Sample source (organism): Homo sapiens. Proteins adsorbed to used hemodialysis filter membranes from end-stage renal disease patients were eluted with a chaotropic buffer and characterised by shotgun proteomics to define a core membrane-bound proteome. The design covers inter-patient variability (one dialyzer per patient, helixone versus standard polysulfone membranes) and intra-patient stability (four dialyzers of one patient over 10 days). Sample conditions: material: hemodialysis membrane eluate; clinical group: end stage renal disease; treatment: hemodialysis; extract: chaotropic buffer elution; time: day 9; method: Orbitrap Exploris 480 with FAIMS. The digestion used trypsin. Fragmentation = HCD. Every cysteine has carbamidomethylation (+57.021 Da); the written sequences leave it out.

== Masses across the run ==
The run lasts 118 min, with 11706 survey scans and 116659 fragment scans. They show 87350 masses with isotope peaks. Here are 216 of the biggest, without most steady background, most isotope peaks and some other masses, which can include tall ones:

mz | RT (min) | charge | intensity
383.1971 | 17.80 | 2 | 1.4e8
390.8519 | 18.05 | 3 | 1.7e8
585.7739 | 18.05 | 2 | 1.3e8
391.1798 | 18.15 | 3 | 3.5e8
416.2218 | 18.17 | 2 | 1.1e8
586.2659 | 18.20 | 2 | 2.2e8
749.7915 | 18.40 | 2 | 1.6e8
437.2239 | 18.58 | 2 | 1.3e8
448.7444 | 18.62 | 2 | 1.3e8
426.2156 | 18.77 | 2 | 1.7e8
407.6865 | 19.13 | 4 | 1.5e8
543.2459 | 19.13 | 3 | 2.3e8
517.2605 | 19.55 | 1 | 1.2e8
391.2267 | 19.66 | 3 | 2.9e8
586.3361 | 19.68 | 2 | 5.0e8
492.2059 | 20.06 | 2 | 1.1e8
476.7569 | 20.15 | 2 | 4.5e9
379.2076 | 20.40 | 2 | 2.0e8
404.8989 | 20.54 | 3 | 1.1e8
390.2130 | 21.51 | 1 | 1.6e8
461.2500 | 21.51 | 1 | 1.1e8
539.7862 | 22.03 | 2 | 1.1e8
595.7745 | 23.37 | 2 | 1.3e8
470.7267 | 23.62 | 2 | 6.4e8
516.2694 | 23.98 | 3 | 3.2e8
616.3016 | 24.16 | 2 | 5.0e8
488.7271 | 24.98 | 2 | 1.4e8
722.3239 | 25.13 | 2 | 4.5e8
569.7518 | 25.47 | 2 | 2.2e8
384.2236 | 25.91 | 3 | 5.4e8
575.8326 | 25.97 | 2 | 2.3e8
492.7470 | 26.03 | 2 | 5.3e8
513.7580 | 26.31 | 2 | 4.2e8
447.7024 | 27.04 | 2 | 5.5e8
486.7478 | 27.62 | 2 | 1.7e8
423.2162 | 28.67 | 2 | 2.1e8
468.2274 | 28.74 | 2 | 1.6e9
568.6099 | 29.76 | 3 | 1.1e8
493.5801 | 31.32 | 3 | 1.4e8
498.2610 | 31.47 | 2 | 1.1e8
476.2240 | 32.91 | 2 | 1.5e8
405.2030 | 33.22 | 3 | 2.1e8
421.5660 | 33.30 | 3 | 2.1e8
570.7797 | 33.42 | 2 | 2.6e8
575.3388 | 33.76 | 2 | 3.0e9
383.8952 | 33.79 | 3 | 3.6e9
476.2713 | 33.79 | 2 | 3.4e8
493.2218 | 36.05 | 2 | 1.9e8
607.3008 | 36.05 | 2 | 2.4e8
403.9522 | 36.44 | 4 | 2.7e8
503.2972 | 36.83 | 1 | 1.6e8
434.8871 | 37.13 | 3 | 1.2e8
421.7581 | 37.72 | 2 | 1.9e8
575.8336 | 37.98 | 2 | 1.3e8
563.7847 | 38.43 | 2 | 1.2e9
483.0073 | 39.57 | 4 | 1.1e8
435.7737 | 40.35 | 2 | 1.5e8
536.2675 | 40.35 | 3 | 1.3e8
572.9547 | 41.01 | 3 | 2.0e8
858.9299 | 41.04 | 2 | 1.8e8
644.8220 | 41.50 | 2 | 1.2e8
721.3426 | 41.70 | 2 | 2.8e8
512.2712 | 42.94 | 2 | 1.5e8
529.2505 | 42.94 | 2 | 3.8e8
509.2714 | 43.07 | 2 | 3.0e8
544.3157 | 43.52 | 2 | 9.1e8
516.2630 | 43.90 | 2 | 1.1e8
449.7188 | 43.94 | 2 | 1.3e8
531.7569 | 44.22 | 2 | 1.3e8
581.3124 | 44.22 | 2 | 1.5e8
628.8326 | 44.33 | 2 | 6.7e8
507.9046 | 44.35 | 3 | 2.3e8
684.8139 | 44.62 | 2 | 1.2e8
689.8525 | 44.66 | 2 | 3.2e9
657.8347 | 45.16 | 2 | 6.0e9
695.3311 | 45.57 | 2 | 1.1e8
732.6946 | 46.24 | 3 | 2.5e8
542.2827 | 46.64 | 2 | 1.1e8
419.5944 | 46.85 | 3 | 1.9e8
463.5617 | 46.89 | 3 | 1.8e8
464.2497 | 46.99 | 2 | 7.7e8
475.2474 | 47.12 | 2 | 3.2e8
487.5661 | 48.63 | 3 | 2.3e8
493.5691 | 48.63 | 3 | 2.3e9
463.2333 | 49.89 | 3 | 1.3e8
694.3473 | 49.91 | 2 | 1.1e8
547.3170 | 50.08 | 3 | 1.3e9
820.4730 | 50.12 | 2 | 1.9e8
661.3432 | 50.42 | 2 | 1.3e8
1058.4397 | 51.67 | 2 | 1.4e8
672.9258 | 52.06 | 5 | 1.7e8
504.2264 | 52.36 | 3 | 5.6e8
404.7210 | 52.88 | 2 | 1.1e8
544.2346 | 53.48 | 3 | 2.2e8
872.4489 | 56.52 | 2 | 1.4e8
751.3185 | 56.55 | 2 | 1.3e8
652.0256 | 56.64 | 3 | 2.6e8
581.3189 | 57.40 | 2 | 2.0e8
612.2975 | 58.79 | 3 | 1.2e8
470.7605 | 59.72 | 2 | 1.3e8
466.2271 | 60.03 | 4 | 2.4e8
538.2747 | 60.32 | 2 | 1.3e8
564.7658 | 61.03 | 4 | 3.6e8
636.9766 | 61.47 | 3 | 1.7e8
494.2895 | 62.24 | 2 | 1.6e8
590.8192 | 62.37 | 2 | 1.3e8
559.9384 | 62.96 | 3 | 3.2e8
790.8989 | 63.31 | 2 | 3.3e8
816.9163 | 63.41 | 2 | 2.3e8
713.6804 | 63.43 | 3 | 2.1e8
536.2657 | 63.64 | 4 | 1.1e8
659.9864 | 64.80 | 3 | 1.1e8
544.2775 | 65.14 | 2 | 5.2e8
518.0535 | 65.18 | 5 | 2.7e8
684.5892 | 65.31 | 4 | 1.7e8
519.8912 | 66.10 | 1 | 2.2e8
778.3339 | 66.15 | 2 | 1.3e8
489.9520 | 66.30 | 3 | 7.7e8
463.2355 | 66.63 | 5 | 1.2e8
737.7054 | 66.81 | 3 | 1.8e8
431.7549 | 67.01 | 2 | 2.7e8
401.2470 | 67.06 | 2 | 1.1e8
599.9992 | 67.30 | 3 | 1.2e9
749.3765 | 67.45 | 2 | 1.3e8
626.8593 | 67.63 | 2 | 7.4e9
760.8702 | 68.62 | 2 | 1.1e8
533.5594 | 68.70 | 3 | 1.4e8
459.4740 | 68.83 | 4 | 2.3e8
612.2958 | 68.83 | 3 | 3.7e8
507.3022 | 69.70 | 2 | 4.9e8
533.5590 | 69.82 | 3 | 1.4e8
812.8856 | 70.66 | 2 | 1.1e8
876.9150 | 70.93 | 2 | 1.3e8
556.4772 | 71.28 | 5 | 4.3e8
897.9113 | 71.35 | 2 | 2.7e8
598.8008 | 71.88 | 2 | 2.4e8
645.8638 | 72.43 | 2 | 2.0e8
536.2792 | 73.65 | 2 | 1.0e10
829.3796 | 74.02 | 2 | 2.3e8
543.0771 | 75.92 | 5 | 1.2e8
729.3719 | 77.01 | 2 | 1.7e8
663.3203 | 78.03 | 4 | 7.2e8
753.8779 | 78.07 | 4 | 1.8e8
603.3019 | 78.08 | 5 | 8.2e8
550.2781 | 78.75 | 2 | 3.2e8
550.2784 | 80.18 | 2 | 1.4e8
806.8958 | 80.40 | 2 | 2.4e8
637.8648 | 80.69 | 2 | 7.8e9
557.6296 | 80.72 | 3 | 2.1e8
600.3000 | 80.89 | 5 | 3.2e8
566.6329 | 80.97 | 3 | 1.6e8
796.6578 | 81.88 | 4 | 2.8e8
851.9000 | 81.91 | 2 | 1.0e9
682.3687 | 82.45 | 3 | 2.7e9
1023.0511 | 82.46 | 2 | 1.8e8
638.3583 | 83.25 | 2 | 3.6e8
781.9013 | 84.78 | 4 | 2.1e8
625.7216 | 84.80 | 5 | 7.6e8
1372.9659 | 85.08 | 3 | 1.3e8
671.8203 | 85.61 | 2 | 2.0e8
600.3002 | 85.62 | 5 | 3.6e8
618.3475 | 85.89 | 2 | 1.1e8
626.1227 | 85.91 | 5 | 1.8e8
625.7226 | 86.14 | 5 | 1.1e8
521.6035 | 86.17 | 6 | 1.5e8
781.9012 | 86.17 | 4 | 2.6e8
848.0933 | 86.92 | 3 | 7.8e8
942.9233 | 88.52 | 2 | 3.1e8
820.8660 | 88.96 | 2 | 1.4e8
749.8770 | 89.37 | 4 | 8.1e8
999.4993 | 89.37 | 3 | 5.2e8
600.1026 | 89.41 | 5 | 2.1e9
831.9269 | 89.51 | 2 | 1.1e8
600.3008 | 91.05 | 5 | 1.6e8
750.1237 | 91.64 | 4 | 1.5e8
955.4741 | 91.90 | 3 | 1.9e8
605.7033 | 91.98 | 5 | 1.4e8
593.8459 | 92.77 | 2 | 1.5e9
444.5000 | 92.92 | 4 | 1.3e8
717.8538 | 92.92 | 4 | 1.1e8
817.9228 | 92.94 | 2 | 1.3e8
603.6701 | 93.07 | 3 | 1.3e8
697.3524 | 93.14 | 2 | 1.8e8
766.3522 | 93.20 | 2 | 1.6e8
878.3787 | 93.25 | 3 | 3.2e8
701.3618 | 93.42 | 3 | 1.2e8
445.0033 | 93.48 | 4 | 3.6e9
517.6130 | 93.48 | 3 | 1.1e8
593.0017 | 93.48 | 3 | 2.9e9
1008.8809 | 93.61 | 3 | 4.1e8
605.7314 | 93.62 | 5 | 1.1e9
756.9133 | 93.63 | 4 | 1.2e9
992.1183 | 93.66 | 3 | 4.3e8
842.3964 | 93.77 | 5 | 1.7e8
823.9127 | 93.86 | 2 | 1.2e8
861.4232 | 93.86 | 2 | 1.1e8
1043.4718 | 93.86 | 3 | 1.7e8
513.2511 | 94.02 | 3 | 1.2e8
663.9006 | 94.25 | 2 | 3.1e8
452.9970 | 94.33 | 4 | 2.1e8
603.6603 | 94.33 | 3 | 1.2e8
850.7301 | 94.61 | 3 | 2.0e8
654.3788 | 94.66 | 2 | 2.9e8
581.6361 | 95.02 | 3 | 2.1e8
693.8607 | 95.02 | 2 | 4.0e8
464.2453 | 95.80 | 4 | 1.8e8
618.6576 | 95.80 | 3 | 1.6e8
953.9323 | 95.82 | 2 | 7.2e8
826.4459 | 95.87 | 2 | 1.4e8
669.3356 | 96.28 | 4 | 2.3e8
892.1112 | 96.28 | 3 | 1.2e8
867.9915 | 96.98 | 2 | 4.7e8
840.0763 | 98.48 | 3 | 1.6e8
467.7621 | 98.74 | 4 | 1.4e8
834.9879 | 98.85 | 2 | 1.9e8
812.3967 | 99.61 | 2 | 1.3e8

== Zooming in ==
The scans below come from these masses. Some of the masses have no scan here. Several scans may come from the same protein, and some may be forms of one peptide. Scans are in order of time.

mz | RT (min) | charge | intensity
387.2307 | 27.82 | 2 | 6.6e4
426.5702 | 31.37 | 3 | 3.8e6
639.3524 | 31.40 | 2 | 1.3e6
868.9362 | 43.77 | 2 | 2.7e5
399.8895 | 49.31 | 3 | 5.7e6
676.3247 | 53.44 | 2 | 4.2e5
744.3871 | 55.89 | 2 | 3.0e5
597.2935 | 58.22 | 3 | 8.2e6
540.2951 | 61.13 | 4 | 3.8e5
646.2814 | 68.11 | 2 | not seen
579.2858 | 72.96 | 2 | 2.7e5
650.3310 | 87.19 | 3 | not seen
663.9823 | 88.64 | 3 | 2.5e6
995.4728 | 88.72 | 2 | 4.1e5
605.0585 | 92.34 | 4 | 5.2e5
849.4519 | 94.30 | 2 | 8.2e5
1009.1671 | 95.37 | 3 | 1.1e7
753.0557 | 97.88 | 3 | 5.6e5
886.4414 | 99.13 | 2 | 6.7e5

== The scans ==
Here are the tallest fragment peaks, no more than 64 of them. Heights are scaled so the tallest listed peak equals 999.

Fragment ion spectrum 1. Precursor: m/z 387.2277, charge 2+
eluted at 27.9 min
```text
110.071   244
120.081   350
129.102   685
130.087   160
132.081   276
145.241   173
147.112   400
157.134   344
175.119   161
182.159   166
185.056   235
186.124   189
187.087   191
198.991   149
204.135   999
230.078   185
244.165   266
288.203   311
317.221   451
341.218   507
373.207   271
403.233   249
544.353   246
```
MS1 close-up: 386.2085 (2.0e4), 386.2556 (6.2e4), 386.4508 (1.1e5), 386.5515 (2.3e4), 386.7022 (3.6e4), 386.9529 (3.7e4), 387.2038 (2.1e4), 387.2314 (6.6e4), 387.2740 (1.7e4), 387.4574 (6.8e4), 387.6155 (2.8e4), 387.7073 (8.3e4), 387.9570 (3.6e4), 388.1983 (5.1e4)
Suggested sequence: not identified

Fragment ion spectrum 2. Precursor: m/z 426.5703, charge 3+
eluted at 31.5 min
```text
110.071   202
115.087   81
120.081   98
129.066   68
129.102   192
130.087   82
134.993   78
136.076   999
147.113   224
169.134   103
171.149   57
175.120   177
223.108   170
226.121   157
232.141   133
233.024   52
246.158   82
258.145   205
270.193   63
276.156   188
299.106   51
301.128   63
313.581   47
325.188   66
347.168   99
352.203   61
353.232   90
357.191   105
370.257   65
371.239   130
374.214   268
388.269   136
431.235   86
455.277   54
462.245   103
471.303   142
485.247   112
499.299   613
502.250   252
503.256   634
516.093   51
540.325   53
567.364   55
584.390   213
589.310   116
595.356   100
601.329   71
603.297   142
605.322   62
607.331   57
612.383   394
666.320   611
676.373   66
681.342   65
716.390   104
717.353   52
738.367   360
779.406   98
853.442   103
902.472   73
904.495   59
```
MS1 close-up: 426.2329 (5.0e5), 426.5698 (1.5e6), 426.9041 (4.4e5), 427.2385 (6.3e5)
Suggested sequence: RLTQLYEQAR
Reliability: firm, 99%
Source protein: Fermitin family homolog 3 (FERMT3, Q86UX7)
Assigned peaks: 175.120 -> y1, 246.158 -> y2, 374.214 -> y3, 503.256 -> y4, 666.320 -> y5, 779.406 -> y6, 270.193 -> b2, 371.239 -> b3, 499.299 -> b4, 612.383 -> b5, 904.495 -> b7, 357.191 -> y3-NH3, 485.247 -> y4-H2O, 353.232 -> b3-H2O, 595.356 -> b5-NH3, 471.303 -> a4, 584.390 -> a5, 136.076 -> imm Y

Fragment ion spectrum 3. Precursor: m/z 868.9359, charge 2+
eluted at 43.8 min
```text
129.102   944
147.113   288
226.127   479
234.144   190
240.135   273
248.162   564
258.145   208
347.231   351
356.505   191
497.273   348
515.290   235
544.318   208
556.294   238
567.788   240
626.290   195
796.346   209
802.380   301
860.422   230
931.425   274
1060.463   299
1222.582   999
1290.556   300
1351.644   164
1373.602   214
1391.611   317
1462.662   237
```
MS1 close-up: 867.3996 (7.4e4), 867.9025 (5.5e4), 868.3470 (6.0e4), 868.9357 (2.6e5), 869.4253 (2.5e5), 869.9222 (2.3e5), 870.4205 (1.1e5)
Suggested sequence: KEKEPEEELYDLSK
Reliability: good, 90%
Source protein: Fermitin family homolog 3 (FERMT3, Q86UX7)
Assigned peaks: 147.113 -> y1, 234.144 -> y2, 347.231 -> y3, 1222.582 -> y10, 1351.644 -> y11, 258.145 -> b2, 515.290 -> b4, 129.102 -> y1-H2O, 240.135 -> b2-H2O, 497.273 -> b4-H2O, 1373.602 -> b11-NH3, 860.422 -> precursor-NH3^2+

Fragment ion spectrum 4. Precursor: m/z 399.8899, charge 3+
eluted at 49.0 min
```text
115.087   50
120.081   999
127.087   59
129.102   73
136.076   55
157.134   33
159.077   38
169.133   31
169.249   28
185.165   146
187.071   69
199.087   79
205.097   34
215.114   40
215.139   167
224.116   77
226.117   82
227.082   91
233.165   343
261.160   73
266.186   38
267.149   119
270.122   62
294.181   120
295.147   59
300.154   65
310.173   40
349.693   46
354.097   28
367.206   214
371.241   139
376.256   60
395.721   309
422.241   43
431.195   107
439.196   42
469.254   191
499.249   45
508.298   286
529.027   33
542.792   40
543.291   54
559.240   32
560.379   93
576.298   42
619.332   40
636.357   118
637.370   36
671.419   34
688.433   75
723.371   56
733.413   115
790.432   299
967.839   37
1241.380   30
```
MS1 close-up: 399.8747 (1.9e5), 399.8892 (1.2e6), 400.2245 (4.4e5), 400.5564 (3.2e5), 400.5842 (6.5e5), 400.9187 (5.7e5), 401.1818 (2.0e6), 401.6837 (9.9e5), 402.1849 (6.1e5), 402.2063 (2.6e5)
Suggested sequence: LFFGPQHRPV
Reliability: firm, 99%
Source protein: Fermitin family homolog 3 (FERMT3, Q86UX7)
Assigned peaks: 215.139 -> y2, 371.241 -> y3, 508.298 -> y4, 636.357 -> y5, 733.413 -> y6, 367.206 -> y6^2+, 790.432 -> y7, 395.721 -> y7^2+, 469.254 -> y8^2+, 542.792 -> y9^2+, 261.160 -> b2, 619.332 -> y5-NH3, 310.173 -> y5-NH3^2+, 233.165 -> a2, 205.097 -> internal FG, 226.117 -> internal PQ, 267.149 -> internal FF-CO, 295.147 -> internal FF, 120.081 -> imm F, 543.291 -> y9^2+ isotope

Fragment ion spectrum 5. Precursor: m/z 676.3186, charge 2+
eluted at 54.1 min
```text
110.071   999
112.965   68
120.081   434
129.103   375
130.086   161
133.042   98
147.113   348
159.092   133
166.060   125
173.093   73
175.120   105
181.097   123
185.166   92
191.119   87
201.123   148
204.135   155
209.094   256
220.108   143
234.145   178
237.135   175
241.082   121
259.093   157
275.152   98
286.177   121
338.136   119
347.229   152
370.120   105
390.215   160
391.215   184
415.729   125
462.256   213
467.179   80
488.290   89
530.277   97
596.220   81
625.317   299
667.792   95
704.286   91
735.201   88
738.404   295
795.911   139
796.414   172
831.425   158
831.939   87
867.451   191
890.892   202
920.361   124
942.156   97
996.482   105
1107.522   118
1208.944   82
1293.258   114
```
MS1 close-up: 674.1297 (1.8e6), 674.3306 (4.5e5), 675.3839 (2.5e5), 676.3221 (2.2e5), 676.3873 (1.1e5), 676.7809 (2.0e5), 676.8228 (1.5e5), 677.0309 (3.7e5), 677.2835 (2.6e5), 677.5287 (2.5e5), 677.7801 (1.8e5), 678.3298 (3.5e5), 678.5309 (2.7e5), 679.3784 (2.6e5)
Relative to scan 3, this peptide measures about 385.23 Da lighter. The peaks in common include scan 3's y1, y2 and y3.
Suggested sequence: EPEEELYDLSK
Reliability: firm, 99%
Source protein: Fermitin family homolog 3 (FERMT3, Q86UX7)
Assigned peaks: 147.113 -> y1, 234.145 -> y2, 347.229 -> y3, 462.256 -> y4, 625.317 -> y5, 738.404 -> y6, 867.451 -> y7, 996.482 -> y8, 129.103 -> y1-H2O, 130.086 -> y1-NH3, 1107.522 -> y9-H2O, 209.094 -> b2-H2O, 338.136 -> b3-H2O, 467.179 -> b4-H2O, 596.220 -> b5-H2O

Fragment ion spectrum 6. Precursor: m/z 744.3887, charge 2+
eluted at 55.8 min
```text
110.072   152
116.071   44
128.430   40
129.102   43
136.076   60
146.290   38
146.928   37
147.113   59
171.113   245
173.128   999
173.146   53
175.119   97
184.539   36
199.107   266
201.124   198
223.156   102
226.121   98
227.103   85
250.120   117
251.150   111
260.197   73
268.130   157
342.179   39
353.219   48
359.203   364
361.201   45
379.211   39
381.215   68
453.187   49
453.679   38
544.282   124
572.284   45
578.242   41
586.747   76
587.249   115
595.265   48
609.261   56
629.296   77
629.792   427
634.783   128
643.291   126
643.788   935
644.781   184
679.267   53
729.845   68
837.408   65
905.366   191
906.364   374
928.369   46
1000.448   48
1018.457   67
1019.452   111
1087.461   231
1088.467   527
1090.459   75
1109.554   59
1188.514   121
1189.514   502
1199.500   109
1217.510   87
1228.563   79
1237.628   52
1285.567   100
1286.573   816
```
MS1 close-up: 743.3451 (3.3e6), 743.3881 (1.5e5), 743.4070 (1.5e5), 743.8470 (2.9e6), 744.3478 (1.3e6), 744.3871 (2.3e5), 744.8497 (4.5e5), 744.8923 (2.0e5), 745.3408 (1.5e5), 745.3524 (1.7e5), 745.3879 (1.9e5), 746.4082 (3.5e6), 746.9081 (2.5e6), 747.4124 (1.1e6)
Suggested sequence: HLQAGMQAYIDIK
Reliability: good, 90%
Source protein: Coagulation factor V (F5, P12259)
Assigned peaks: 147.113 -> y1, 260.197 -> y2, 1109.554 -> y10, 1237.628 -> y11, 251.150 -> b2, 379.211 -> b3, 837.408 -> b8, 1000.448 -> b9, 1228.563 -> b11, 129.102 -> y1-H2O, 361.201 -> b3-H2O, 223.156 -> a2, 110.072 -> imm H, 136.076 -> imm Y

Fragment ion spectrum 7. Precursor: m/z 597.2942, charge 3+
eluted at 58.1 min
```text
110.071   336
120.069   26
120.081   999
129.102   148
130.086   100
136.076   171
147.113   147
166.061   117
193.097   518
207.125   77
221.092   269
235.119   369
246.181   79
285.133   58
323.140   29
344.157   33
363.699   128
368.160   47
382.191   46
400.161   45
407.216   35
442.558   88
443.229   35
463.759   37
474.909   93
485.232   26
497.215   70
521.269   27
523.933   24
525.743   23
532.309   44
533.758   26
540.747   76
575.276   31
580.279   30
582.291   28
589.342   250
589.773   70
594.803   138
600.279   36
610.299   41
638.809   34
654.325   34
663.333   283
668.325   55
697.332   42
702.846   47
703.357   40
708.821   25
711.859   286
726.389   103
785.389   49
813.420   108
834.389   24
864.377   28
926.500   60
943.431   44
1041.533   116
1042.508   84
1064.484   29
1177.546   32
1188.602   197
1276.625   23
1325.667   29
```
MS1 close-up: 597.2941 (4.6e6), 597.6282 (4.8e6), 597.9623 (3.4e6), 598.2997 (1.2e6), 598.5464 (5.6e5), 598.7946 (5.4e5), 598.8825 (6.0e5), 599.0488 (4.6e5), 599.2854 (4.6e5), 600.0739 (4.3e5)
Suggested sequence: RDGGQLVSIESEDEQK
Reliability: good, 90%
Source protein: Layilin (LAYN, Q6UX15)
Assigned peaks: 147.113 -> y1, 368.160 -> y6^2+, 1064.484 -> y9, 1276.625 -> y11, 638.809 -> y11^2+, 702.846 -> y12^2+, 726.389 -> b7, 363.699 -> b7^2+, 813.420 -> b8, 407.216 -> b8^2+, 926.500 -> b9, 463.759 -> b9^2+, 129.102 -> y1-H2O, 130.086 -> y1-NH3, 497.215 -> b5-NH3, 610.299 -> b6-NH3

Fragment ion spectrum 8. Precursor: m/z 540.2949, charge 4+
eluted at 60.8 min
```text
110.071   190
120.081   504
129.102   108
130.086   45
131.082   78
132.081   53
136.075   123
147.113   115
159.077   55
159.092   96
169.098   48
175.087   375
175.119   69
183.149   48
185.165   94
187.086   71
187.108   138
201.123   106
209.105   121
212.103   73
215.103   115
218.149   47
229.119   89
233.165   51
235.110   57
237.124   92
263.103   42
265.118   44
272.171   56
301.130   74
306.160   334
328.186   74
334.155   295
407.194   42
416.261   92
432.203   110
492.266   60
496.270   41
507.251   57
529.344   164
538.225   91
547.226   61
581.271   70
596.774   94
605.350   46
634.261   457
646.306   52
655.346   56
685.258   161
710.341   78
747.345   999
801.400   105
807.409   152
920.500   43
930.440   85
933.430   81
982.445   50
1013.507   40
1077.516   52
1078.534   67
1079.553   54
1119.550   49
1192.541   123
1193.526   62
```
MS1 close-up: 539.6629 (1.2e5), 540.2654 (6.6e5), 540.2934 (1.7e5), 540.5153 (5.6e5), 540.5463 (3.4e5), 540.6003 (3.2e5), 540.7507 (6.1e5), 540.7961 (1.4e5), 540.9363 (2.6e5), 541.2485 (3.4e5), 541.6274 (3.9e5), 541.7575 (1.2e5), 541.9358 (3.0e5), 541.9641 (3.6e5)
Suggested sequence: YHMLSRPQPPPDPLLLQR
Reliability: fair, 75%
Source protein: Fermitin family homolog 3 (FERMT3, Q86UX7), if the peptide is right
Assigned peaks: 175.119 -> y1, 416.261 -> y3, 529.344 -> y4, 301.130 -> b2, 507.251 -> b8^2+, 710.341 -> b12^2+, 110.071 -> imm H, 136.075 -> imm Y

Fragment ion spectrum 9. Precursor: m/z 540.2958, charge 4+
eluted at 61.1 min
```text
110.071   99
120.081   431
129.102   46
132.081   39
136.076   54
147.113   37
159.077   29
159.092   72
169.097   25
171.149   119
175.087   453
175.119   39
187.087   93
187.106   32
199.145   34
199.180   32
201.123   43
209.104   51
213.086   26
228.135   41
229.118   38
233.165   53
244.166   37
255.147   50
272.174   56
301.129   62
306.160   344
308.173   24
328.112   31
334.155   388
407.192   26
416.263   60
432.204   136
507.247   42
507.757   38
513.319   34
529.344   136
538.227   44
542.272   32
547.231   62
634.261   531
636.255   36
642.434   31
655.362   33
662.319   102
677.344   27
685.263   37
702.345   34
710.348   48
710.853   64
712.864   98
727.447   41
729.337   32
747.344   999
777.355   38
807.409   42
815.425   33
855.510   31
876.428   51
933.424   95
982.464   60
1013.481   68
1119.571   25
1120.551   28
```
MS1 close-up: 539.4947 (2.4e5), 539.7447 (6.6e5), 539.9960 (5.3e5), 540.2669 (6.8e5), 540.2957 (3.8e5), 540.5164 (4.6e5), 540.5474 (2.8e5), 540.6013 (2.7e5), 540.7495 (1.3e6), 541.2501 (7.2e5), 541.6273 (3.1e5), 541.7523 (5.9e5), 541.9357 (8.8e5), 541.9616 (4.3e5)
Suggested sequence: YHMLSRPQPPPDPLLLQR
Reliability: fair, 70%
Source protein: Fermitin family homolog 3 (FERMT3, Q86UX7), if the peptide is right
Assigned peaks: 175.119 -> y1, 416.263 -> y3, 529.344 -> y4, 642.434 -> y5, 301.129 -> b2, 1013.481 -> b8, 507.247 -> b8^2+, 710.348 -> b12^2+, 815.425 -> b14^2+, 110.071 -> imm H, 136.076 -> imm Y, 710.853 -> b12^2+ isotope

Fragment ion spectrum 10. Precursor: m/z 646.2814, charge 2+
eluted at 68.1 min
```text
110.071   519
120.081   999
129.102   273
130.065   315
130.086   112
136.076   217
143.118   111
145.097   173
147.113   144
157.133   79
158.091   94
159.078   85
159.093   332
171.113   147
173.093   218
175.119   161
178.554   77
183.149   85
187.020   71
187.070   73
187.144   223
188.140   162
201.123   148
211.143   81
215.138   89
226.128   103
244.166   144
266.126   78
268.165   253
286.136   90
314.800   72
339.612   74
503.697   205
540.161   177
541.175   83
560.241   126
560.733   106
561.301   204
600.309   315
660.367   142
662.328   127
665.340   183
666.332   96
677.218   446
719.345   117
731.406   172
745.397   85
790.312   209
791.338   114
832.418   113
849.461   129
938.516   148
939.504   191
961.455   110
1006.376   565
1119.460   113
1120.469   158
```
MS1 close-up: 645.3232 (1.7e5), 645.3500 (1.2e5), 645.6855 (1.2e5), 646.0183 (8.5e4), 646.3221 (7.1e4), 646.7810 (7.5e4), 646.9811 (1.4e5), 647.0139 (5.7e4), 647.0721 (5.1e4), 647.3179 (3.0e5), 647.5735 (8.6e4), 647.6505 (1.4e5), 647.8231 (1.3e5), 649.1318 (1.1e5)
Suggested sequence: none found

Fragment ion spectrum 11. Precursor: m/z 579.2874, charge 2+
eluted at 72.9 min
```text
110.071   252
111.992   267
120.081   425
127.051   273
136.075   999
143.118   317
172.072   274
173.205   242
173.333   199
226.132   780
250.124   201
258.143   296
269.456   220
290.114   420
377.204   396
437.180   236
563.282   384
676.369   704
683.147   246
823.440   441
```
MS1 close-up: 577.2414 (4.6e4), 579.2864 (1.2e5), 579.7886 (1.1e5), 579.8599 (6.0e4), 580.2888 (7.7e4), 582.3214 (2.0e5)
Suggested sequence: GNYFLWTEK
Reliability: firm, 99%
Source protein: GRB2-related adapter protein 2 (GRAP2, O75791)
Assigned peaks: 377.204 -> y3, 563.282 -> y4, 676.369 -> y5, 823.440 -> y6, 172.072 -> b2, 258.143 -> y2-H2O, 120.081 -> imm F, 136.075 -> imm Y

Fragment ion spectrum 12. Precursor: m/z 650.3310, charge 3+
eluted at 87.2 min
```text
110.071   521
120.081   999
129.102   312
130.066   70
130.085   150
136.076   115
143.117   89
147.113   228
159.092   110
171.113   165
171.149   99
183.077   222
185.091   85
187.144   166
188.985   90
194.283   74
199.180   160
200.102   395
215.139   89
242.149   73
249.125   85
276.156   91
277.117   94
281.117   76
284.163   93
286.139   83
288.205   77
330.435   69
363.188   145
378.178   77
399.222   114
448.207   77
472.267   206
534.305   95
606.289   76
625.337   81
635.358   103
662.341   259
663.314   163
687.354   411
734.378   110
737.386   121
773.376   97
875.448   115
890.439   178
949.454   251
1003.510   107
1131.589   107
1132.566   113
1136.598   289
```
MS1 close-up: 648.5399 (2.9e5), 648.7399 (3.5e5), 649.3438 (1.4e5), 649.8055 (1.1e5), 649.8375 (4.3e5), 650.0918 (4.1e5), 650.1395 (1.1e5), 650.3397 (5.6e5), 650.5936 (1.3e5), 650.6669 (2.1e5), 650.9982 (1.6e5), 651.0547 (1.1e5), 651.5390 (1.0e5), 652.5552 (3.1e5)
Suggested sequence: AQFETLQQLVQHYSEK
Reliability: firm, 99%
Source protein: Isoform 2 of Tyrosine-protein kinase Fyn (FYN, P06241-2)
Assigned peaks: 147.113 -> y1, 276.156 -> y2, 363.188 -> y3, 663.314 -> y5, 890.439 -> y7, 1003.510 -> y8, 1131.589 -> y9, 737.386 -> y12^2+, 875.448 -> y14^2+, 200.102 -> b2, 129.102 -> y1-H2O, 130.085 -> y1-NH3, 130.066 -> y2-NH3^2+, 183.077 -> b2-NH3, 187.144 -> internal TL-CO, 215.139 -> internal TL, 242.149 -> internal LQ, 249.125 -> internal FE-CO, 277.117 -> internal FE, 110.071 -> imm H, 120.081 -> imm F, 136.076 -> imm Y

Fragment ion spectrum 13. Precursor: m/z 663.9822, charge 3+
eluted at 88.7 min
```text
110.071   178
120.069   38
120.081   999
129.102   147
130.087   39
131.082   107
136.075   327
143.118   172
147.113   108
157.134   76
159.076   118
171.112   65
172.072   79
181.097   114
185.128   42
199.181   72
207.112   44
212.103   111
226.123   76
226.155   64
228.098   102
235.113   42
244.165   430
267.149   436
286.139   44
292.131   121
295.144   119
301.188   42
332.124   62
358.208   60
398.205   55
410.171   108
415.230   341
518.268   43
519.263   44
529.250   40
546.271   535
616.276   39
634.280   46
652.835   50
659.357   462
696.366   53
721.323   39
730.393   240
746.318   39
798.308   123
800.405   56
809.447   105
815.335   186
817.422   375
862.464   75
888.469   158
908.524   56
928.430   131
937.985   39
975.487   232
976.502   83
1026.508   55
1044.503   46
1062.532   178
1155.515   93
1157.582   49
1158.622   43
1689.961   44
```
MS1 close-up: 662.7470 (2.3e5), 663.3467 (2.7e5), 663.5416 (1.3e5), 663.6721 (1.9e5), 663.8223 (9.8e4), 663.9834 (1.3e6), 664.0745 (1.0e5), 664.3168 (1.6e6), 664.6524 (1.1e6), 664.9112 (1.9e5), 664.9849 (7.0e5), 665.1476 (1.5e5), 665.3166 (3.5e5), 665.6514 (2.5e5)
Suggested sequence: FFDSFGNLSSASAIMGNPK
Reliability: firm, 99%
Source protein: Hemoglobin subunit gamma-2 (HBG2, P69892) (or a close relative)
Assigned peaks: 147.113 -> y1, 244.165 -> y2, 358.208 -> y3, 415.230 -> y4, 546.271 -> y5, 659.357 -> y6, 730.393 -> y7, 817.422 -> y8, 888.469 -> y9, 975.487 -> y10, 1062.532 -> y11, 295.144 -> b2, 410.171 -> b3, 815.335 -> b7, 928.430 -> b8, 129.102 -> y1-H2O, 130.087 -> y1-NH3, 226.155 -> y2-H2O, 398.205 -> y4-NH3, 529.250 -> y5-NH3, 800.405 -> y8-NH3, 1044.503 -> y11-H2O, 798.308 -> b7-NH3, 1155.515 -> b11-H2O, 267.149 -> a2, 131.082 -> internal SA-CO, 157.134 -> internal AI-CO, 159.076 -> internal SA, 172.072 -> internal GN, 185.128 -> internal AI, 212.103 -> internal NP, 292.131 -> internal SFG, 120.081 -> imm F

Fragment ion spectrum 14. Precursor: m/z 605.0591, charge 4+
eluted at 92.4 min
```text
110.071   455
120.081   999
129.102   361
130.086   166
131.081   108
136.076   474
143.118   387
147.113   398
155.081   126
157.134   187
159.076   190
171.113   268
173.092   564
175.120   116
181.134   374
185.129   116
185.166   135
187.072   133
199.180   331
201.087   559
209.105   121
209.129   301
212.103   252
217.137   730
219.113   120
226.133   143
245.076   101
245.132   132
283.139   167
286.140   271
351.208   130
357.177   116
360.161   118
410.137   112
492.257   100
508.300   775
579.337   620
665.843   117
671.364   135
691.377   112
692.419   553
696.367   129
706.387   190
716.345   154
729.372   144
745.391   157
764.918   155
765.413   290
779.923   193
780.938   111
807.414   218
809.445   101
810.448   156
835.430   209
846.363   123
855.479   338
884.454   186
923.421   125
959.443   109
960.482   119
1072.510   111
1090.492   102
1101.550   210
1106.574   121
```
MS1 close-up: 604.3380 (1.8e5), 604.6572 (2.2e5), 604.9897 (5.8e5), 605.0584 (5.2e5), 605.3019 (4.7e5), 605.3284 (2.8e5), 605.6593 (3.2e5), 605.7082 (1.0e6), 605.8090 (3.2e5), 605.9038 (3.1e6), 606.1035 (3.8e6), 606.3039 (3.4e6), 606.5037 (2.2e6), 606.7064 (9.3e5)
Suggested sequence: MLDEMKDNLLLDMYLAPHVR
Reliability: firm, 99%
Source protein: COP9 signalosome complex subunit 1 (GPS1, Q13098)
Assigned peaks: 175.120 -> y1, 508.300 -> y4, 579.337 -> y5, 692.419 -> y6, 855.479 -> y7, 1101.550 -> y9, 835.430 -> y14^2+, 245.132 -> b2, 360.161 -> b3, 1090.492 -> b9, 716.345 -> b12^2+, 1072.510 -> b18^2+, 217.137 -> a2, 410.137 -> internal DMY, 110.071 -> imm H, 136.076 -> imm Y

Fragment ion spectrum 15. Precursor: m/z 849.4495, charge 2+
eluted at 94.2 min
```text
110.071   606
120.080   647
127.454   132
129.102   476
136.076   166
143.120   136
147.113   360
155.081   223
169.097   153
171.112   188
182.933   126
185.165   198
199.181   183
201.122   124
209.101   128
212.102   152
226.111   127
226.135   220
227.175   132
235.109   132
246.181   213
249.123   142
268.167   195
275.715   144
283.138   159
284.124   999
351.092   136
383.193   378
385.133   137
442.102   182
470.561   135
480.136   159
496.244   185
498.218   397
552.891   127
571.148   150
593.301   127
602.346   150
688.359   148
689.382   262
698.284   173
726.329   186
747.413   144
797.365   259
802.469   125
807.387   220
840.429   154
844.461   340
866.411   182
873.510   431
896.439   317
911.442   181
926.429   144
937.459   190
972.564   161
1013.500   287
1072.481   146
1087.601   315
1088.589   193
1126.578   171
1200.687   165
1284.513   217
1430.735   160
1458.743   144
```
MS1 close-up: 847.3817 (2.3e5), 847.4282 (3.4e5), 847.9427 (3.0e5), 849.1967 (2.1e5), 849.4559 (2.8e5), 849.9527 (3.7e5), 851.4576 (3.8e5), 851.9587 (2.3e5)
Suggested sequence: PGLDDLDVALSNLEVK
Reliability: firm, 99%
Source protein: Fermitin family homolog 3 (FERMT3, Q86UX7)
Assigned peaks: 147.113 -> y1, 246.181 -> y2, 602.346 -> y5, 689.382 -> y6, 802.469 -> y7, 873.510 -> y8, 972.564 -> y9, 1087.601 -> y10, 1200.687 -> y11, 1430.735 -> y13, 155.081 -> b2, 268.167 -> b3, 383.193 -> b4, 498.218 -> b5, 726.329 -> b7, 896.439 -> b9, 129.102 -> y1-H2O, 593.301 -> b6-H2O, 807.387 -> b8-H2O

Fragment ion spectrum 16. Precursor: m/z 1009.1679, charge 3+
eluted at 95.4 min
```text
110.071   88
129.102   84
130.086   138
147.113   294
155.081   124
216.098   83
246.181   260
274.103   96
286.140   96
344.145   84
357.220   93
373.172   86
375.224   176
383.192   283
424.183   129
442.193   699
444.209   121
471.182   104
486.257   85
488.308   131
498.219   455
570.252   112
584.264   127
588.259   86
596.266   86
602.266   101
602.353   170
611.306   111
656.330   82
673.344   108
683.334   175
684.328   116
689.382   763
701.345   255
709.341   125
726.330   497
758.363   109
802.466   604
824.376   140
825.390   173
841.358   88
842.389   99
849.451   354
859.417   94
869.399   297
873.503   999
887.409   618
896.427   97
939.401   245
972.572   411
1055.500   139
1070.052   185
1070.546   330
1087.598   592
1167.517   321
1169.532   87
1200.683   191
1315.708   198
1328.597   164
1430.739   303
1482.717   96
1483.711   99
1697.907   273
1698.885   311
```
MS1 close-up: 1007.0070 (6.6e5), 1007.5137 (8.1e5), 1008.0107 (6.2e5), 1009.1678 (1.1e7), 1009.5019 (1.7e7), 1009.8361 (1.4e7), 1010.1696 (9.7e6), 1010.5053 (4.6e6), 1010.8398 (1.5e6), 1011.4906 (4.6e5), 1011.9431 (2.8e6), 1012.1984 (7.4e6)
Relative to scan 15, the neutral mass is about 1327.60 Da heavier. Recurring here: scan 15's y5, y6, y7, y8, y9, y10, y11 and y13.
Suggested sequence: LSQSGEVGEPAGTDPGLDDLDVALSNLEVK
Reliability: firm, 99%
Source protein: Fermitin family homolog 3 (FERMT3, Q86UX7)
Assigned peaks: 147.113 -> y1, 246.181 -> y2, 375.224 -> y3, 488.308 -> y4, 602.353 -> y5, 689.382 -> y6, 802.466 -> y7, 873.503 -> y8, 972.572 -> y9, 1087.598 -> y10, 1200.683 -> y11, 1315.708 -> y12, 1430.739 -> y13, 1697.907 -> y16, 849.451 -> y16^2+, 1070.052 -> y21^2+, 701.345 -> b7, 758.363 -> b8, 887.409 -> b9, 1055.500 -> b11, 1328.597 -> b14, 129.102 -> y1-H2O, 130.086 -> y1-NH3, 584.264 -> b6-H2O, 683.334 -> b7-H2O, 869.399 -> b9-H2O, 859.417 -> a9, 155.081 -> internal PG, 216.098 -> internal SQ, 274.103 -> internal SGE, 286.140 -> internal GEV, 344.145 -> internal LDD, 373.172 -> internal SGEV, 383.192 -> internal VGEP, 442.193 -> internal PAGTD, 444.209 -> internal SNLE, 498.219 -> internal PGLDD, 611.306 -> internal PGLDDL, 1070.546 -> y21^2+ isotope

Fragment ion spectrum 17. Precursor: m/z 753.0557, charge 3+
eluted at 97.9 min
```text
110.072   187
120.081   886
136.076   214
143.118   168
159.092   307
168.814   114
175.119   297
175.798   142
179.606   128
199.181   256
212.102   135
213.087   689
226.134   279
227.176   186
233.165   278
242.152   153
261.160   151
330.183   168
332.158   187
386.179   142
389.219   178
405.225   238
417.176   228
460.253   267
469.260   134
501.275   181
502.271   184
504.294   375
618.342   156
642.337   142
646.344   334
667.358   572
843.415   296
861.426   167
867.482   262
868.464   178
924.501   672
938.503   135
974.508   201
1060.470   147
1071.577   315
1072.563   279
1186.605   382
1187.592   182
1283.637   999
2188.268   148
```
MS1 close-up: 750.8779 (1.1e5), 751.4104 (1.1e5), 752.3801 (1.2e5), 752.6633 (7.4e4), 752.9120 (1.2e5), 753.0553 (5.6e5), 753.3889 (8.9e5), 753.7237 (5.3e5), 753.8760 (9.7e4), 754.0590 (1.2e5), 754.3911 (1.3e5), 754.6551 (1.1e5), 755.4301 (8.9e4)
Suggested sequence: FIQAWQSLPDFGISYVMVR
Reliability: firm, 99%
Source protein: Fermitin family homolog 3 (FERMT3, Q86UX7)
Assigned peaks: 175.119 -> y1, 405.225 -> y3, 504.294 -> y4, 667.358 -> y5, 867.482 -> y7, 924.501 -> y8, 1283.637 -> y11, 642.337 -> y11^2+, 261.160 -> b2, 389.219 -> b3, 460.253 -> b4, 646.344 -> b5, 861.426 -> b7, 974.508 -> b8, 1071.577 -> b9, 1186.605 -> b10, 843.415 -> b7-H2O, 233.165 -> a2, 618.342 -> a5, 213.087 -> internal PD, 242.152 -> internal IQ, 330.183 -> internal VMV, 417.176 -> internal PDFG, 120.081 -> imm F, 136.076 -> imm Y, 159.092 -> imm W

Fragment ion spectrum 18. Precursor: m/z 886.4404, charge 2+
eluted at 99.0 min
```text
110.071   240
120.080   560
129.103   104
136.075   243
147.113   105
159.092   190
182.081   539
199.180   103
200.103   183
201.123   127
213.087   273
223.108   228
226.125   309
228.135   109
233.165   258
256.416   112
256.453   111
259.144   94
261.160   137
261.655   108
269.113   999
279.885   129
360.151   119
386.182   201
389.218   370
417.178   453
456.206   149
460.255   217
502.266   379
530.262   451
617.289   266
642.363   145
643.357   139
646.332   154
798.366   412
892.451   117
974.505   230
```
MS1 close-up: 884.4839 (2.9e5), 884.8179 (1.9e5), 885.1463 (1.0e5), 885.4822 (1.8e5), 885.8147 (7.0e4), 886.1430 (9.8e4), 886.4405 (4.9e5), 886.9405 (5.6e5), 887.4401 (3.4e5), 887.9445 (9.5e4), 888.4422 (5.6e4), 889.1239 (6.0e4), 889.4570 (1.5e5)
Against scan 17, the neutral mass is about 485.28 Da lighter. Recurring here: that scan's b2, b3, b4, b5 and b8. Shifted by that mass: that scan's y5 to 182.081 (y1 here), y11 to 798.366 (y7 here).
Suggested sequence: FIQAWQSLPDFGISY
Reliability: firm, 99%
Source protein: Fermitin family homolog 3 (FERMT3, Q86UX7)
Assigned peaks: 182.081 -> y1, 269.113 -> y2, 798.366 -> y7, 261.160 -> b2, 389.218 -> b3, 460.255 -> b4, 646.332 -> b5, 974.505 -> b8, 233.165 -> a2, 200.103 -> internal QA, 201.123 -> internal SL, 213.087 -> internal PD, 386.182 -> internal QAW, 417.178 -> internal PDFG, 530.262 -> internal PDFGI, 617.289 -> internal PDFGIS, 120.080 -> imm F, 136.075 -> imm Y, 159.092 -> imm W

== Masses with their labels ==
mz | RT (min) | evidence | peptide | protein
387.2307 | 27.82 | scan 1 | not assigned | -
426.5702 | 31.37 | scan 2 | RLTQLYEQAR | FERMT3
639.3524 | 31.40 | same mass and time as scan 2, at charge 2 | RLTQLYEQAR | FERMT3
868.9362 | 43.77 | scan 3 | KEKEPEEELYDLSK | FERMT3
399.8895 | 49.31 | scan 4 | LFFGPQHRPV | FERMT3
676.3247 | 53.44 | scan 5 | EPEEELYDLSK | FERMT3
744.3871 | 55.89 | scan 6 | HLQAGMQAYIDIK | F5
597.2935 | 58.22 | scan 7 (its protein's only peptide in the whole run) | RDGGQLVSIESEDEQK | LAYN (rests on one peptide)
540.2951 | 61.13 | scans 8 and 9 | YHMLSRPQPPPDPLLLQR (uncertain) | FERMT3, if the peptide is right
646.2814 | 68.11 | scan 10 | not assigned | -
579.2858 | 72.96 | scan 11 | GNYFLWTEK | GRAP2
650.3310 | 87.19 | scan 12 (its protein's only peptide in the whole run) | AQFETLQQLVQHYSEK | FYN (rests on one peptide)
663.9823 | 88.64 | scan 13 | FFDSFGNLSSASAIMGNPK | HBG2 (or a close relative)
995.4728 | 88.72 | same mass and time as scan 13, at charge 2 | FFDSFGNLSSASAIMGNPK | HBG2 (or a close relative)
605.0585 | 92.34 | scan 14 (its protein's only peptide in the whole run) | MLDEMKDNLLLDMYLAPHVR | GPS1 (rests on one peptide)
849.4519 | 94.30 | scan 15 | PGLDDLDVALSNLEVK | FERMT3
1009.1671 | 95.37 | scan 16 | LSQSGEVGEPAGTDPGLDDLDVALSNLEVK | FERMT3
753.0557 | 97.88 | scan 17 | FIQAWQSLPDFGISYVMVR | FERMT3
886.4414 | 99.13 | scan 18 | FIQAWQSLPDFGISY | FERMT3

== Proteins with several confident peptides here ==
- Scans 2, 3, 4, 5, 15, 16, 17 and 18: 8 peptides of Fermitin family homolog 3 (FERMT3, Q86UX7). These scans cover residues 91-100, 153-166, 267-276, 304-333 and 543-561 of its 667 residues. Scans 8 and 9 may belong here too.